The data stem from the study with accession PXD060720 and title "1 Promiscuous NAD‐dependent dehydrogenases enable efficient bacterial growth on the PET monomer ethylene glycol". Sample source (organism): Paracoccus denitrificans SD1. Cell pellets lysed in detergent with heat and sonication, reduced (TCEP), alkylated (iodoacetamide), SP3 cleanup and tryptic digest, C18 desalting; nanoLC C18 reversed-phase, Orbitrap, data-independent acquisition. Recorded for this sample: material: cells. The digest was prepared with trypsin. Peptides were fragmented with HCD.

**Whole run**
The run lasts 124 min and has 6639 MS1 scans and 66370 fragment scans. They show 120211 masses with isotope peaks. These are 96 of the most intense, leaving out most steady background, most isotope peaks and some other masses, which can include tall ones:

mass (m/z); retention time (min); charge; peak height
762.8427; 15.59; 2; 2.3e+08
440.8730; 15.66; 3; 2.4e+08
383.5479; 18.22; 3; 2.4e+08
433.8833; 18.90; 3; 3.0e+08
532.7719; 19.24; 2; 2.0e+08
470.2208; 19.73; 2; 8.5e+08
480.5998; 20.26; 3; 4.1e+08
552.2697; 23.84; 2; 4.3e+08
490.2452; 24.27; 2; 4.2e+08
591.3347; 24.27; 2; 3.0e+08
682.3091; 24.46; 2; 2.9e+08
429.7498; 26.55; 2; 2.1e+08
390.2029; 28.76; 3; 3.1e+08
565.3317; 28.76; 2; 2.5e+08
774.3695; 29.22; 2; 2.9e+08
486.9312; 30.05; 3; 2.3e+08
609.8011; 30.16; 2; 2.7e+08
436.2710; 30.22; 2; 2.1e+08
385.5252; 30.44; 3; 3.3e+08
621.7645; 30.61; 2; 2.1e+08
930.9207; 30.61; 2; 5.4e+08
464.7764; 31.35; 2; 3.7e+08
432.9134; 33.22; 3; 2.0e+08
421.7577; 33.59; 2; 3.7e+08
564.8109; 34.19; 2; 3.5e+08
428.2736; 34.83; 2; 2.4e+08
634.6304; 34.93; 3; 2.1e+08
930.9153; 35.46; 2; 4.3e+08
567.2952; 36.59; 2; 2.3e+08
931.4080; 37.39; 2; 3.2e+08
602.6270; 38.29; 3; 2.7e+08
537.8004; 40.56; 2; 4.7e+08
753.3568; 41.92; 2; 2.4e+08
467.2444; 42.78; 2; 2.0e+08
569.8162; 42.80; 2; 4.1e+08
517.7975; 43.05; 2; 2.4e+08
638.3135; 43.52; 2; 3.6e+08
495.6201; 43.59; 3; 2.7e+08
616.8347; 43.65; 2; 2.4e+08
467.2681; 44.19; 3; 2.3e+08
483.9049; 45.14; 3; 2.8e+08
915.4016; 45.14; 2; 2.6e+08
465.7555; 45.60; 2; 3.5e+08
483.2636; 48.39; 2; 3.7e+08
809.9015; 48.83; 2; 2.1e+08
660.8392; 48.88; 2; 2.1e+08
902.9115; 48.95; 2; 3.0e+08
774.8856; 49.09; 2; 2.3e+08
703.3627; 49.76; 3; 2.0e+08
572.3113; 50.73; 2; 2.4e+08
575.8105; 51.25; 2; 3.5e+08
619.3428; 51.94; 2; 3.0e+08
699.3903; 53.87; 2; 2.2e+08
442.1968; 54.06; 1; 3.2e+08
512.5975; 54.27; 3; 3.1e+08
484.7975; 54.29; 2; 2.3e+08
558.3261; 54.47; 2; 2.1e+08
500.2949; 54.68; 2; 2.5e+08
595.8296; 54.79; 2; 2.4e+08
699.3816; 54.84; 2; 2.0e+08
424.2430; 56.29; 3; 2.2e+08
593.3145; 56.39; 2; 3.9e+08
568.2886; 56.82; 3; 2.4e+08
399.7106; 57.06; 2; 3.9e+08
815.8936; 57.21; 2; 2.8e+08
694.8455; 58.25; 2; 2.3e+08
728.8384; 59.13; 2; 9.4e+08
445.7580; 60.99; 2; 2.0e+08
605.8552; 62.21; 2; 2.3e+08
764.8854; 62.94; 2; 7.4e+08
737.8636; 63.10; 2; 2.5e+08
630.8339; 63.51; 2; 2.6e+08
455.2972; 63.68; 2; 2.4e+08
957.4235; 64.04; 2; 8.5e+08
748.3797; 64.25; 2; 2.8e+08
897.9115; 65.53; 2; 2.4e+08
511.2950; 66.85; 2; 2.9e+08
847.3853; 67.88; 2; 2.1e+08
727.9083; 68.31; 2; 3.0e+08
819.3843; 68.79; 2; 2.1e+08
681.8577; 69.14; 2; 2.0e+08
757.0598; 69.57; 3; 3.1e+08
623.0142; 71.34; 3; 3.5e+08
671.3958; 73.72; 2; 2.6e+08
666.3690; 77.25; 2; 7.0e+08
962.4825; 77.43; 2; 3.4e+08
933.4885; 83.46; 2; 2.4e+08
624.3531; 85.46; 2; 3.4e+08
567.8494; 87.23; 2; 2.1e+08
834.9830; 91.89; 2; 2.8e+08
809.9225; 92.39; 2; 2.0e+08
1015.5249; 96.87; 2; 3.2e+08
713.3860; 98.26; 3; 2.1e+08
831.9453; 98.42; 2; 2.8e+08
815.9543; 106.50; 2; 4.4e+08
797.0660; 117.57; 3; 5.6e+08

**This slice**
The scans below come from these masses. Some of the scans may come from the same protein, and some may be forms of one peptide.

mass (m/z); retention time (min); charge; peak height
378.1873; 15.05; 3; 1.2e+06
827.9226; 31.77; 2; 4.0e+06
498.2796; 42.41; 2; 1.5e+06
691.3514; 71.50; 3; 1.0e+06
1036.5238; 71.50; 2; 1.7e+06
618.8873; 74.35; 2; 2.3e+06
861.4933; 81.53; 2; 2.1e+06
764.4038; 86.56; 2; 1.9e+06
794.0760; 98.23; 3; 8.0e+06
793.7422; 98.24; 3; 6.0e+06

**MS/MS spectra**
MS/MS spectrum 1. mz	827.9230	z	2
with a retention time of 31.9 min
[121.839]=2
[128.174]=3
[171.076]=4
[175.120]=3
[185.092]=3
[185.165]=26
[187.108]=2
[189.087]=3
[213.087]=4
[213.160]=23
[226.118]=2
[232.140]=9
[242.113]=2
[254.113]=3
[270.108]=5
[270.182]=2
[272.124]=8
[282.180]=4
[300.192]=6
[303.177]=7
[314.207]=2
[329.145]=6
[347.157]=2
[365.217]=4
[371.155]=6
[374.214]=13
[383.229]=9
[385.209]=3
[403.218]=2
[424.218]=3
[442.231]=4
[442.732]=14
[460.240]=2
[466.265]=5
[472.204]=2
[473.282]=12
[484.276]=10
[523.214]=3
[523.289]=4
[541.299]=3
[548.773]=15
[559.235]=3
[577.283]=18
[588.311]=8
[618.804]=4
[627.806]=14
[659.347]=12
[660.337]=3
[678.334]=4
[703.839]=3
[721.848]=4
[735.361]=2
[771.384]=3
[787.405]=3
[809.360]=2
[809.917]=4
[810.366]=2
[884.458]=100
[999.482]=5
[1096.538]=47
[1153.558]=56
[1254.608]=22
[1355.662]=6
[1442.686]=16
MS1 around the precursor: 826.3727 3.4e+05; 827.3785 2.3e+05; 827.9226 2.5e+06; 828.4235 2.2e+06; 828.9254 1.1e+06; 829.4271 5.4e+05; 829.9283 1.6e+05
Ions assigned:
y1 +R	175.12
y2 +G	232.14
y3 +A	303.18
y4 +A	374.21
y5 +V	473.28
y6 +D	588.31
y7 +A	659.35
y8 +Q	787.41
y9 +P	884.46
y9 2+	442.73
y10 +D	999.48
y11 +P	1096.54
y11 2+	548.77
y12 +G	1153.56
y12 2+	577.28
y13 +T	1254.61
y13 2+	627.81
y14 +T	1355.66
y14 2+	678.33
y15 +S	1442.69
y15 2+	721.85
b2 +LV	213.16
b3 +S	300.19
b8	771.38
y13-H2O 2+	618.80
b3-H2O	282.18
b4-H2O	383.23
b5-H2O	484.28
b6-H2O	541.30
a2	185.17
internal-ST-H2O	171.08
internal-PD-CO	185.09
internal-VS	187.11
internal-ST	189.09
internal-PD	213.09
internal-PQ	226.12
internal-GPD	270.11
internal-STTG	347.16
internal-TGPD	371.16
Rank 1: LVSTTGPDPQADVAAGR 99%
Protein: DNA-binding transcriptional regulator NtrC (Pden_4129, A1B9J9)

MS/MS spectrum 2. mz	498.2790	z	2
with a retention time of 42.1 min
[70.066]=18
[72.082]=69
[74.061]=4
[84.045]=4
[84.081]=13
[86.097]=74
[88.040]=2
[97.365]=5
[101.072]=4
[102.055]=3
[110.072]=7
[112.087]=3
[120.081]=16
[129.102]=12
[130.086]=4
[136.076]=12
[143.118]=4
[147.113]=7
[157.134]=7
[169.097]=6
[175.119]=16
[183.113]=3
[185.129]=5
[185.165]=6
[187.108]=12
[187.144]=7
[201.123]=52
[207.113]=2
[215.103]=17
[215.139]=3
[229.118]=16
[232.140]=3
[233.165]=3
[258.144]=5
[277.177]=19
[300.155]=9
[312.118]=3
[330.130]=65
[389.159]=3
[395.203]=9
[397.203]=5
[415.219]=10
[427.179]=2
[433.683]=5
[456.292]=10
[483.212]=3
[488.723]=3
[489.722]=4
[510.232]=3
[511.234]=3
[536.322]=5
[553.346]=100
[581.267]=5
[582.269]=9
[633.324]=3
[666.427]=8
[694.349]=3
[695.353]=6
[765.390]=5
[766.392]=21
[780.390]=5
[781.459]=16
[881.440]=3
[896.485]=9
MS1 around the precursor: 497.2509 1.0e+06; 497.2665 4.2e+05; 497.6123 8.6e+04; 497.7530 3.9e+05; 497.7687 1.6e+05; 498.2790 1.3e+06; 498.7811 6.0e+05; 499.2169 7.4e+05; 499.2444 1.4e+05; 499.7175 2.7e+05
Ions assigned:
y1 +R	175.12
y4 +PLA	456.29
y5 +P	553.35
y5 2+	277.18
y6 +I	666.43
y7 +D	781.46
y8 +D	896.49
b2 +VD	215.10
b3 +D	330.13
y5-NH3	536.32
b3-H2O	312.12
a2	187.11
internal-LA-CO	157.13
internal-LA	185.13
P immonium	70.07
V immonium	72.08
L/I immonium	86.10
D immonium	88.04
R-NH3 immonium	112.09
Rank 1: VDDIPPLAR 99%
Protein: DNA-binding transcriptional regulator NtrC (Pden_4129, A1B9J9)
Apparently also in the isolation window: DIALADYGR, charge 2, m/z 497.25; its peaks: b2 229.12, y2 232.14, b3 300.16, y3 395.20, y4 510.23, y5 581.27, y6 694.35, y7 765.39

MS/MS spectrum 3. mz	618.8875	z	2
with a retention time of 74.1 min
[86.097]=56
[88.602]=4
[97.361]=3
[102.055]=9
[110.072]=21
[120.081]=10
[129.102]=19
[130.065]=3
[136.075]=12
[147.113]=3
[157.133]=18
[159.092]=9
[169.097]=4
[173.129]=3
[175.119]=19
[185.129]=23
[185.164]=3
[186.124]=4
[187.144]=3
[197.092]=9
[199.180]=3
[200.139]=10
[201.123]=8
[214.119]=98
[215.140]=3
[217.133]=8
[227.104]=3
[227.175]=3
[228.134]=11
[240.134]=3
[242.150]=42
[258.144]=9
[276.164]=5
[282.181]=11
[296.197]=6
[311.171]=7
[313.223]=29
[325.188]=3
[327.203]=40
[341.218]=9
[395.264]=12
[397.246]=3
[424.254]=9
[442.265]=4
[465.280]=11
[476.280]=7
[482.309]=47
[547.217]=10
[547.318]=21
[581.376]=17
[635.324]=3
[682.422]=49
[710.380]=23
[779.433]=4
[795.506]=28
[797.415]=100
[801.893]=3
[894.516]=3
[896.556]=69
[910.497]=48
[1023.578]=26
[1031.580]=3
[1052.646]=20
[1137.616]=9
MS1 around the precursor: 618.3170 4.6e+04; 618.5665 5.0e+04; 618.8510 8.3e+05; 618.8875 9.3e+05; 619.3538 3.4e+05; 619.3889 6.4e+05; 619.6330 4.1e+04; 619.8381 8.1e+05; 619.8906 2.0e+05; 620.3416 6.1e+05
Ions assigned:
y1 +R	175.12
y4 +PPL	482.31
y5 +V	581.38
y6 +T	682.42
y7 +I	795.51
y8 +T	896.56
y10 +GV	1052.65
b2 +LA	185.13
b3 +G	242.15
b4 +V	341.22
b5 +T	442.27
y4-NH3	465.28
b5-H2O	424.25
a2	157.13
a4	313.22
internal-AGV	228.13
internal-GVT-H2O	240.13
internal-GVT	258.14
L/I immonium	86.10
Rank 1: LAGVTITVPPLR 99%
Protein: DNA-binding transcriptional regulator NtrC (Pden_4129, A1B9J9)

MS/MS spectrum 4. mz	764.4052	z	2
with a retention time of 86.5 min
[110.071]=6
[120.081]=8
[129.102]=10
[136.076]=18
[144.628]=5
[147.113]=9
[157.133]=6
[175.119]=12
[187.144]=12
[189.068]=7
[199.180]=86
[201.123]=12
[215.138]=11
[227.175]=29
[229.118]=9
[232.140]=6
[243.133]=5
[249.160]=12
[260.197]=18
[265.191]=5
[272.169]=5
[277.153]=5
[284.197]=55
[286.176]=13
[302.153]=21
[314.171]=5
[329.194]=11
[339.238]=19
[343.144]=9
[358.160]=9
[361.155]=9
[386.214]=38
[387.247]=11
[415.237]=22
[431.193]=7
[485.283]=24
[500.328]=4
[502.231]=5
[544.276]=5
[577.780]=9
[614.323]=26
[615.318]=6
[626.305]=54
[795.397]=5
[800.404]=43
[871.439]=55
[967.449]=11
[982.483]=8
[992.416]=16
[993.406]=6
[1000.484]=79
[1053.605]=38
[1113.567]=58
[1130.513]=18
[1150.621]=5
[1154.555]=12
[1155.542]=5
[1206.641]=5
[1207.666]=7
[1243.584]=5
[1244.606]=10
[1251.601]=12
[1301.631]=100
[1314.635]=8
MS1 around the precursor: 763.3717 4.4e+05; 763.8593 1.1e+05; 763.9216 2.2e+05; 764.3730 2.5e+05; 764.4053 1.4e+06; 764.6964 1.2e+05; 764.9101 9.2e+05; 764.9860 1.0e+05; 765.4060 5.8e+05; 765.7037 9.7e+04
Ions assigned:
y1 +R	175.12
y2 +G	232.14
y3 +P	329.19
y4 +G	386.21
y5 +V	485.28
y6 +E	614.32
y7 +W	800.40
y8 +A	871.44
y9 +E	1000.48
y10 +I	1113.57
y11 +M	1244.61
y12 +G	1301.63
b2 +LI	227.18
b3 +G	284.20
b4 +M	415.24
a2	199.18
internal-GM	189.07
internal-EV-CO	201.12
internal-IE-CO	215.14
internal-EV	229.12
internal-IE	243.13
internal-IGM	302.15
internal-IEA	314.17
internal-GMIE	431.19
Rank 1: LIGMIEAWEVGPGR 99%
Protein: DNA-binding transcriptional regulator NtrC (Pden_4129, A1B9J9)

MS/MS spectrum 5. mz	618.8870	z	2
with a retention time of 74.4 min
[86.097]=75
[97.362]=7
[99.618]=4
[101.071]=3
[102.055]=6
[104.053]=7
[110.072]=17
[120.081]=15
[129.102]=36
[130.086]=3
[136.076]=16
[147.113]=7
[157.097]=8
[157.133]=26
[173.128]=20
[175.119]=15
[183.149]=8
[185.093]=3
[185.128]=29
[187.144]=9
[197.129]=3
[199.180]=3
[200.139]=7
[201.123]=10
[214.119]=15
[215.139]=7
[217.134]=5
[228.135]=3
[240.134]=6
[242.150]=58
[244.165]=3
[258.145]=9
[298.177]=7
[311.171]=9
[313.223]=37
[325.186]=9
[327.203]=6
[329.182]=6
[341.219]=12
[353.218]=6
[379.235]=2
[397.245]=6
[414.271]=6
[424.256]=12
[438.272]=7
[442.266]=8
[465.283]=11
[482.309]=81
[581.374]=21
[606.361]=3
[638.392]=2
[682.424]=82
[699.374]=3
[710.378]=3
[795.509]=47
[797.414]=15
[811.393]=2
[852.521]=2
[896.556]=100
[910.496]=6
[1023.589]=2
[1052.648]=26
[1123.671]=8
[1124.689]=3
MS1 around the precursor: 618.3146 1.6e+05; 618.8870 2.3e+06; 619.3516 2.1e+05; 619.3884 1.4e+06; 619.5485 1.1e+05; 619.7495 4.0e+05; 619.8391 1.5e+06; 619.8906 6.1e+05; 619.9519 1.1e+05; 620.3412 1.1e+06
Same precursor as scan 3 and at about the same time. The peaks in common include scan 3's b5, y1, y4, y5, y6, y7, y8 and y10.
Ions assigned:
y1 +R	175.12
y4 +PPL	482.31
y5 +V	581.37
y6 +T	682.42
y7 +I	795.51
y8 +T	896.56
y10 +GV	1052.65
b2 +LA	185.13
b3 +G	242.15
b4 +V	341.22
b5 +T	442.27
b9	852.52
y4-NH3	465.28
b5-H2O	424.26
b7-H2O	638.39
a2	157.13
a4	313.22
a5	414.27
internal-GV-CO	129.10
internal-GV	157.10
internal-VT-CO	173.13
internal-TI-CO	187.14
internal-VP	197.13
internal-VT	201.12
internal-TI	215.14
internal-AGV	228.14
internal-GVT-H2O	240.13
internal-GVT	258.15
internal-TVP	298.18
internal-AGVT	329.18
L/I immonium	86.10
Rank 1: LAGVTITVPPLR 99%
Protein: DNA-binding transcriptional regulator NtrC (Pden_4129, A1B9J9)

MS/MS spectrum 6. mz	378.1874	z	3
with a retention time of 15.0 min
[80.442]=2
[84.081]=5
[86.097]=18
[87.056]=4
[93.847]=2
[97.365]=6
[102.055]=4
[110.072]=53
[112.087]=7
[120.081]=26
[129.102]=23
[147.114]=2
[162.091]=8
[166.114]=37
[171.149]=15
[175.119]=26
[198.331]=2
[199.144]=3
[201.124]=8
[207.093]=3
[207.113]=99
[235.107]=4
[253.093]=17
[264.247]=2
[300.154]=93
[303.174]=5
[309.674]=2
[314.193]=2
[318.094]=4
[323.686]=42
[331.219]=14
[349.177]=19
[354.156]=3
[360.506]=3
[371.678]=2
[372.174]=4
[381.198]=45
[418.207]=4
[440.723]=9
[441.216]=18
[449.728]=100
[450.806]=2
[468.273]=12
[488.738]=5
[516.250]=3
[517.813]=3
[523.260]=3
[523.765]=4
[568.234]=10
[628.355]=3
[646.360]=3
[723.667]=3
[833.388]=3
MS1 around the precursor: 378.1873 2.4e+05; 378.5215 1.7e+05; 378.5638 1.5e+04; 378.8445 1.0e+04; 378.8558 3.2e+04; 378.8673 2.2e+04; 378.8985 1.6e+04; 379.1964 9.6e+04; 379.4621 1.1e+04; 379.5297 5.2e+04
Ions assigned:
y1 +R	175.12
y2 +R	331.22
y2 2+	166.11
y5 +LSD	646.36
y5 2+	323.69
y6 2+ +D	381.20
y7 2+ +H	449.73
y7 3+	300.15
y8 2+ +F	523.26
y8 3+	349.18
b2 +SF	235.11
y2-NH3	314.19
y4-NH3	516.25
y5-H2O	628.36
y7-H2O 2+	440.72
y7-NH3 2+	441.22
b3-H2O	354.16
a2	207.11
internal-LS	201.12
internal-HD	253.09
L/I immonium	86.10
H immonium	110.07
R-NH3 immonium	112.09
F immonium	120.08
y8 2+ iso1	523.77
Rank 1: SFHDLSDRR 99%
Protein: DNA-binding transcriptional regulator NtrC (Pden_4129, A1B9J9)

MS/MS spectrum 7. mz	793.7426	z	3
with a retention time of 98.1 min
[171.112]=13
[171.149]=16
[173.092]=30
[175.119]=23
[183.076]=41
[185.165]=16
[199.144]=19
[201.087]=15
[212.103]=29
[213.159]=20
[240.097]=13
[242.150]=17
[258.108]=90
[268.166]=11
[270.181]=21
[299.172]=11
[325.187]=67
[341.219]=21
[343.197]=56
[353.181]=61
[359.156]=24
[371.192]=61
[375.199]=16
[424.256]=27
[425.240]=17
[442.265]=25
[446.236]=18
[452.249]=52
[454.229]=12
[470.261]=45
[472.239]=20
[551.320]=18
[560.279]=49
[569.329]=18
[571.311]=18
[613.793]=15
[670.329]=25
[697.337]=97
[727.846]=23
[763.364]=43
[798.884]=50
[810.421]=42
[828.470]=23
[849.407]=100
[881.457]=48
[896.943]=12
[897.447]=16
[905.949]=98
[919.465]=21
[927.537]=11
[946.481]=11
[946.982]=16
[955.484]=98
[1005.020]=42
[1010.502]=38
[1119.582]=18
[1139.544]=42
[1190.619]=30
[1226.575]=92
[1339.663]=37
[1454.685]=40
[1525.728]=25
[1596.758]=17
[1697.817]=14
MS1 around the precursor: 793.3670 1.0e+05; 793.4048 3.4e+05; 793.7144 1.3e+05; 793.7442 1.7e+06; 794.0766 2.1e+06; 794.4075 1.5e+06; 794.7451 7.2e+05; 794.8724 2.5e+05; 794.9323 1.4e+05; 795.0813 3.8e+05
Ions assigned:
y1 +R	175.12
y3 +AE	375.20
y4 +A	446.24
y5 +N	560.28
y6 +H	697.34
y7 +I	810.42
y8 +A	881.46
y9 +E	1010.50
y10 +E	1139.54
y11 +S	1226.58
y11 2+	613.79
y12 +L	1339.66
y12 2+	670.33
y13 +D	1454.69
y13 2+	727.85
y14 +A	1525.73
y14 2+	763.36
y15 +A	1596.76
y15 2+	798.88
y16 +T	1697.82
y16 2+	849.41
y17 2+ +L	905.95
y18 2+ +V	955.48
y19 2+ +V	1005.02
b2 +EA	201.09
b3 +G	258.11
b4 +L	371.19
b5 +V	470.26
b6 +V	569.33
y17-H2O 2+	896.94
y18-H2O 2+	946.48
b2-H2O	183.08
b3-H2O	240.10
b4-H2O	353.18
b5-H2O	452.25
b6-H2O	551.32
a2	173.09
a4	343.20
a5	442.27
internal-GL	171.11
internal-VV-CO	171.15
internal-LV-CO	185.17
internal-VV	199.14
internal-LV	213.16
internal-AGL	242.15
internal-GLV	270.18
internal-AGLV	341.22
internal-TAAD	359.16
y17-H2O 2+ iso1	897.45
y18-H2O 2+ iso1	946.98
Rank 1: EAGLVVLTAADLSEEAIHNAAER 99%
Protein: DNA-binding transcriptional regulator NtrC (Pden_4129, A1B9J9)
Apparently also in the isolation window: GGALVATVMSNLGLER, charge 2, m/z 794.43; its peaks: b4 299.17, y8 919.47, y10 1119.58, y11 1190.62

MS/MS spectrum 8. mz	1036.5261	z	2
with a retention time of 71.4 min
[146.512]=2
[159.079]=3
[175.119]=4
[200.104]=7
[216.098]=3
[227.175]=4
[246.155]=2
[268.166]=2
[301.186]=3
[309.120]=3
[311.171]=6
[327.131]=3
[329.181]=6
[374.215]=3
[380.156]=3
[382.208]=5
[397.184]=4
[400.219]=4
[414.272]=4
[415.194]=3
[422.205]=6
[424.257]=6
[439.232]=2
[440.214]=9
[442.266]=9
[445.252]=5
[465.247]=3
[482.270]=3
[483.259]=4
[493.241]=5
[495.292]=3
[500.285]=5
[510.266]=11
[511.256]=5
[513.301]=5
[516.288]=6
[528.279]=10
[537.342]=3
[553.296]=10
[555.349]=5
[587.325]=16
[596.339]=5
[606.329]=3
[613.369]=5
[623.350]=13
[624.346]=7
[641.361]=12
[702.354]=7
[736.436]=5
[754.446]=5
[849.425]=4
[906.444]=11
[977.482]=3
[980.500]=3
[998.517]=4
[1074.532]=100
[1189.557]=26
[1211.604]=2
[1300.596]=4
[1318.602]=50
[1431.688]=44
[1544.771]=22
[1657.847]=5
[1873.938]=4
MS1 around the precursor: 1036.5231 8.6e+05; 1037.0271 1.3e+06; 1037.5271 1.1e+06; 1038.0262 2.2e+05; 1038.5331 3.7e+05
Ions assigned:
y1 +R	175.12
y2 +A	246.16
y3 +Q	374.22
y4 +A	445.25
y5 +A	516.29
y6 +A	587.33
y7 +D	702.35
y8 +F	849.43
y9 +G	906.44
y10 +A	977.48
y11 +P	1074.53
y12 +D	1189.56
y13 +E	1318.60
y14 +I	1431.69
y15 +L	1544.77
y16 +L	1657.85
b2 +AQ	200.10
b5 +GGT	415.19
b6 +L	528.28
b7 +L	641.36
b8 +I	754.45
b10 +ED	998.52
y13-H2O	1300.60
b5-H2O	397.18
b6-H2O	510.27
b6-NH3	511.26
b7-H2O	623.35
b8-H2O	736.44
b10-H2O	980.50
a6	500.29
a7	613.37
internal-GGT	216.10
internal-LL	227.18
internal-GGTL	329.18
Rank 1: AQGGTLLIEDPAGFDAAAQAR 99%
Protein: DNA-binding transcriptional regulator NtrC (Pden_4129, A1B9J9)

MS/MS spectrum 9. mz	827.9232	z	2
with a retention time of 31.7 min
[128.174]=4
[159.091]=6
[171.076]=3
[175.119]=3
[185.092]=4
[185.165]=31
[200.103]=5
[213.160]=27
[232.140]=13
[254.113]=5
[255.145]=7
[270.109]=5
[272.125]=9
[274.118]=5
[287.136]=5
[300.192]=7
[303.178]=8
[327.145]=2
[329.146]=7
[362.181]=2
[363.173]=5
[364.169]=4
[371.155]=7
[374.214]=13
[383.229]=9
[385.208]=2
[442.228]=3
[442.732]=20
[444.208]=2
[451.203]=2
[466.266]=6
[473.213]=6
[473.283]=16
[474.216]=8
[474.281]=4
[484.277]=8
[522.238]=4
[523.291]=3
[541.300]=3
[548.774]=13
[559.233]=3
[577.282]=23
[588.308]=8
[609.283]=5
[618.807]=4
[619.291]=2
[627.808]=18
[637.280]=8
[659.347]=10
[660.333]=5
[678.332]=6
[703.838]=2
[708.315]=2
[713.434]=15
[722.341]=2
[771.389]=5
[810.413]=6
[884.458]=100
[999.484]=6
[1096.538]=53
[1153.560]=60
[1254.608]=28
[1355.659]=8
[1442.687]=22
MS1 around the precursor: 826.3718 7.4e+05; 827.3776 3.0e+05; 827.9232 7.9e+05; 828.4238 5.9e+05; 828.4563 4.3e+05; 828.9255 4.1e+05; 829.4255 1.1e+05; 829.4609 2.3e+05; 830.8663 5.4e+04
Same precursor as scan 1 and at about the same time. The peaks in common include that scan's y11 2+, y12, y12 2+, y13, y13 2+, y14, y14 2+ and y15.
Ions assigned:
y1 +R	175.12
y2 +G	232.14
y3 +A	303.18
y4 +A	374.21
y5 +V	473.28
y6 +D	588.31
y7 +A	659.35
y9 +PQ	884.46
y9 2+	442.73
y10 +D	999.48
y11 +P	1096.54
y11 2+	548.77
y12 +G	1153.56
y12 2+	577.28
y13 +T	1254.61
y13 2+	627.81
y14 +T	1355.66
y14 2+	678.33
y15 +S	1442.69
b2 +LV	213.16
b3 +S	300.19
b8	771.39
y13-H2O 2+	618.81
y13-NH3 2+	619.29
b4-H2O	383.23
b5-H2O	484.28
b6-H2O	541.30
a2	185.17
internal-QA	200.10
internal-GPD	270.11
internal-TGPD	371.16
Rank 1: LVSTTGPDPQADVAAGR 99%
Protein: DNA-binding transcriptional regulator NtrC (Pden_4129, A1B9J9)

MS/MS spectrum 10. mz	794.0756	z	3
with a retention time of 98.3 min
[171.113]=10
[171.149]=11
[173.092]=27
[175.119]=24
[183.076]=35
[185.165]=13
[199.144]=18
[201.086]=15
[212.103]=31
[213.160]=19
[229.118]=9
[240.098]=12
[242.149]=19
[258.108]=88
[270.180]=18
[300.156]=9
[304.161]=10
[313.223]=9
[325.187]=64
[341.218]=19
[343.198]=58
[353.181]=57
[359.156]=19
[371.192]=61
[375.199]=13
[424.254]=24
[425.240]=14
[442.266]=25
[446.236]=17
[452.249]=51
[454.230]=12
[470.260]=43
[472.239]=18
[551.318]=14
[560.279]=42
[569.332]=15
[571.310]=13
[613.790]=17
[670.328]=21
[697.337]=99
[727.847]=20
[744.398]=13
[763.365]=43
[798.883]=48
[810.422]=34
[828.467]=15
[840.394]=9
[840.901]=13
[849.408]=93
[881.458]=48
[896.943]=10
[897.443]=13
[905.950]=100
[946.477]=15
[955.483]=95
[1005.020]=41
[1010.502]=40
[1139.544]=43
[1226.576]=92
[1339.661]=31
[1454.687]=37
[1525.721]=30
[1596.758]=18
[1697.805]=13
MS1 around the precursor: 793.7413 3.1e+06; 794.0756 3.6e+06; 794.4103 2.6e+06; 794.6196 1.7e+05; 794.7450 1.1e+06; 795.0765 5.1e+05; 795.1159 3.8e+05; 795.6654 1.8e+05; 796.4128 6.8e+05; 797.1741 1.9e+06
Ions assigned:
y1 +R	175.12
y2 +E	304.16
y3 +A	375.20
y4 +A	446.24
y5 +N	560.28
y6 +H	697.34
y7 +I	810.42
y8 +A	881.46
y9 +E	1010.50
y10 +E	1139.54
y11 +S	1226.58
y11 2+	613.79
y12 +L	1339.66
y12 2+	670.33
y13 +D	1454.69
y13 2+	727.85
y14 +A	1525.72
y14 2+	763.37
y15 +A	1596.76
y15 2+	798.88
y16 +T	1697.81
y16 2+	849.41
y17 2+ +L	905.95
y18 2+ +V	955.48
y19 2+ +V	1005.02
b2 +EA	201.09
b3 +G	258.11
b4 +L	371.19
b5 +V	470.26
b6 +V	569.33
y16-NH3 2+	840.90
y17-H2O 2+	896.94
y17-NH3 2+	897.44
y18-H2O 2+	946.48
b2-H2O	183.08
b3-H2O	240.10
b4-H2O	353.18
b5-H2O	452.25
b6-H2O	551.32
a2	173.09
a4	343.20
a5	442.27
internal-GL	171.11
internal-VV-CO	171.15
internal-LV-CO	185.17
internal-VV	199.14
internal-LV	213.16
internal-DL	229.12
internal-AGL	242.15
internal-GLV	270.18
internal-ADL	300.16
internal-AGLV	341.22
internal-TAAD	359.16
Rank 1: EAGLVVLTAADLSEEAIHNAAER at M+1 99%
Protein: DNA-binding transcriptional regulator NtrC (Pden_4129, A1B9J9)

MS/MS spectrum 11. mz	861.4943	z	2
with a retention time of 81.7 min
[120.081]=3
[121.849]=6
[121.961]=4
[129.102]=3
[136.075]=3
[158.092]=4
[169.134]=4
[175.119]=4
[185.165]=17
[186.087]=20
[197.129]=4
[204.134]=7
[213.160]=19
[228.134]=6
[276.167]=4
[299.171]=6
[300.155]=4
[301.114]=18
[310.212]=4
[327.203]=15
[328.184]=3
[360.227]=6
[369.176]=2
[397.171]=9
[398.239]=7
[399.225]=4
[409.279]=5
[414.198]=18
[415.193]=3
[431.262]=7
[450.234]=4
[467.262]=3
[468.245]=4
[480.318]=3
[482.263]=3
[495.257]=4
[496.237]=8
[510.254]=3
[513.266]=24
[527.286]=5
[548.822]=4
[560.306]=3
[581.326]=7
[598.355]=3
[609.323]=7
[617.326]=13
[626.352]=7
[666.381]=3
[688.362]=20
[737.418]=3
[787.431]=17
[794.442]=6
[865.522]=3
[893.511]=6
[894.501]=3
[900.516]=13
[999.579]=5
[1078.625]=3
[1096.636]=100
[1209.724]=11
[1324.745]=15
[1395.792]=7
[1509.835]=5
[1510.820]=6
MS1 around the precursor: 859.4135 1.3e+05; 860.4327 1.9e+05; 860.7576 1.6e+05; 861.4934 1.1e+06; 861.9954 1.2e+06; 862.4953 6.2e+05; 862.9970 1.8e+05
Ions assigned:
y2 +GK	204.13
y4 +GV	360.23
y5 +A	431.26
y6 +E	560.31
y7 +G	617.33
y8 +A	688.36
y9 +V	787.43
y10 +I	900.52
y11 +V	999.58
y12 +P	1096.64
y12 2+	548.82
y13 +L	1209.72
y14 +D	1324.75
y15 +A	1395.79
y16 +N	1509.84
b2 +VL	213.16
b3 +N	327.20
b4 +A	398.24
b5 +D	513.27
b6 +L	626.35
y1-H2O	129.10
y12-H2O	1078.63
b5-H2O	495.26
b5-NH3	496.24
b6-NH3	609.32
a2	185.17
a6	598.36
internal-NA-CO	158.09
internal-PV-CO	169.13
internal-NA	186.09
internal-PV	197.13
internal-LN	228.13
internal-LNA	299.17
internal-ADL	300.16
internal-NAD	301.11
internal-LPV	310.21
internal-PVIV	409.28
internal-LNAD	414.20
internal-PVIVA	480.32
Rank 1: VLNADLPVIVAGEAGVGK 99%
Protein: DNA-binding transcriptional regulator NtrC (Pden_4129, A1B9J9)

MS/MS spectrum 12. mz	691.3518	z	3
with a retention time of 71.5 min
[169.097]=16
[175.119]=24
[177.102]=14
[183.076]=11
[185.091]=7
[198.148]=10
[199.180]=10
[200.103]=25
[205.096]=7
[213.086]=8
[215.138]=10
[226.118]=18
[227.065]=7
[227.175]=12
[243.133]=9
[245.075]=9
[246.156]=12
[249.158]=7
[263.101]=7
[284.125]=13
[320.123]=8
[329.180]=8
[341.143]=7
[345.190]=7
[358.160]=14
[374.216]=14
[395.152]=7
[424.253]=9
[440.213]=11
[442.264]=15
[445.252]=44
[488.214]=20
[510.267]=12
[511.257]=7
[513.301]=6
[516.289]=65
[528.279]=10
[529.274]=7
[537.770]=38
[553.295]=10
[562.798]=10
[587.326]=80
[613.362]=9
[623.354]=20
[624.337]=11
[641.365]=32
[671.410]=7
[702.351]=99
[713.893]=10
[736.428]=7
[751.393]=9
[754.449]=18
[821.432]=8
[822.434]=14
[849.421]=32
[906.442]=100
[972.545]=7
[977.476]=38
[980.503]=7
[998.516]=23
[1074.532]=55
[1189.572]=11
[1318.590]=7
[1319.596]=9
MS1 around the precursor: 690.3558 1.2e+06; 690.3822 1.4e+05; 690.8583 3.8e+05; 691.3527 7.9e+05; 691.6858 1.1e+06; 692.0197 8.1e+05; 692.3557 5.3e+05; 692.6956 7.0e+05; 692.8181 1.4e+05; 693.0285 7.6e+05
The same neutral mass as scan 8, in a different charge state and at about the same time. Recurring here: that scan's y5, y6, y7, y8, y9, y10, y11 and y13.
Ions assigned:
y1 +R	175.12
y2 +A	246.16
y3 +Q	374.22
y4 +A	445.25
y5 +A	516.29
y6 +A	587.33
y7 +D	702.35
y8 +F	849.42
y9 +G	906.44
y10 +A	977.48
y11 +P	1074.53
y11 2+	537.77
y13 +ED	1318.59
b2 +AQ	200.10
b6	528.28
b7 +L	641.37
b8 +I	754.45
b10 +ED	998.52
b2-NH3	183.08
b6-H2O	510.27
b7-H2O	623.35
b7-NH3	624.34
b8-H2O	736.43
b10-H2O	980.50
internal-PA	169.10
internal-GF-CO	177.10
internal-DP-CO	185.09
internal-LL-CO	199.18
internal-GF	205.10
internal-DP	213.09
internal-TL	215.14
internal-PAG	226.12
internal-ED-H2O	227.07
internal-LL	227.18
internal-IE	243.13
internal-ED	245.08
internal-FD	263.10
internal-DPA	284.13
internal-GFD	320.12
internal-GGTL	329.18
internal-DPAG	341.14
internal-IED	358.16
internal-PAGFD	488.21
y13 iso1	1319.60
Rank 1: AQGGTLLIEDPAGFDAAAQAR 99%
Protein: DNA-binding transcriptional regulator NtrC (Pden_4129, A1B9J9)

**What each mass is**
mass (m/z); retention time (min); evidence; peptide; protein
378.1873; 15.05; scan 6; SFHDLSDRR; DNA-binding transcriptional regulator NtrC (A1B9J9)
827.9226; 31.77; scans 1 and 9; LVSTTGPDPQADVAAGR; DNA-binding transcriptional regulator NtrC (A1B9J9)
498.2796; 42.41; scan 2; VDDIPPLAR; DNA-binding transcriptional regulator NtrC (A1B9J9)
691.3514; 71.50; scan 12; AQGGTLLIEDPAGFDAAAQAR; DNA-binding transcriptional regulator NtrC (A1B9J9)
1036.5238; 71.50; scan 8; AQGGTLLIEDPAGFDAAAQAR; DNA-binding transcriptional regulator NtrC (A1B9J9)
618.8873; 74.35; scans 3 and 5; LAGVTITVPPLR; DNA-binding transcriptional regulator NtrC (A1B9J9)
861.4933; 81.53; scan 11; VLNADLPVIVAGEAGVGK; DNA-binding transcriptional regulator NtrC (A1B9J9)
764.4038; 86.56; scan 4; LIGMIEAWEVGPGR; DNA-binding transcriptional regulator NtrC (A1B9J9)
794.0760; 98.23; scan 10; EAGLVVLTAADLSEEAIHNAAER at M+1; DNA-binding transcriptional regulator NtrC (A1B9J9)
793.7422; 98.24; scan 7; EAGLVVLTAADLSEEAIHNAAER; DNA-binding transcriptional regulator NtrC (A1B9J9)

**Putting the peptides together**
- Scans 1, 2, 3, 4, 5, 6, 7, 8, 9, 10, 11 and 12: 8 peptides of DNA-binding transcriptional regulator NtrC (Pden_4129, A1B9J9). These scans cover residues 163-180, 186-252, 258-274, 283-294 and 297-305 of its 485 residues.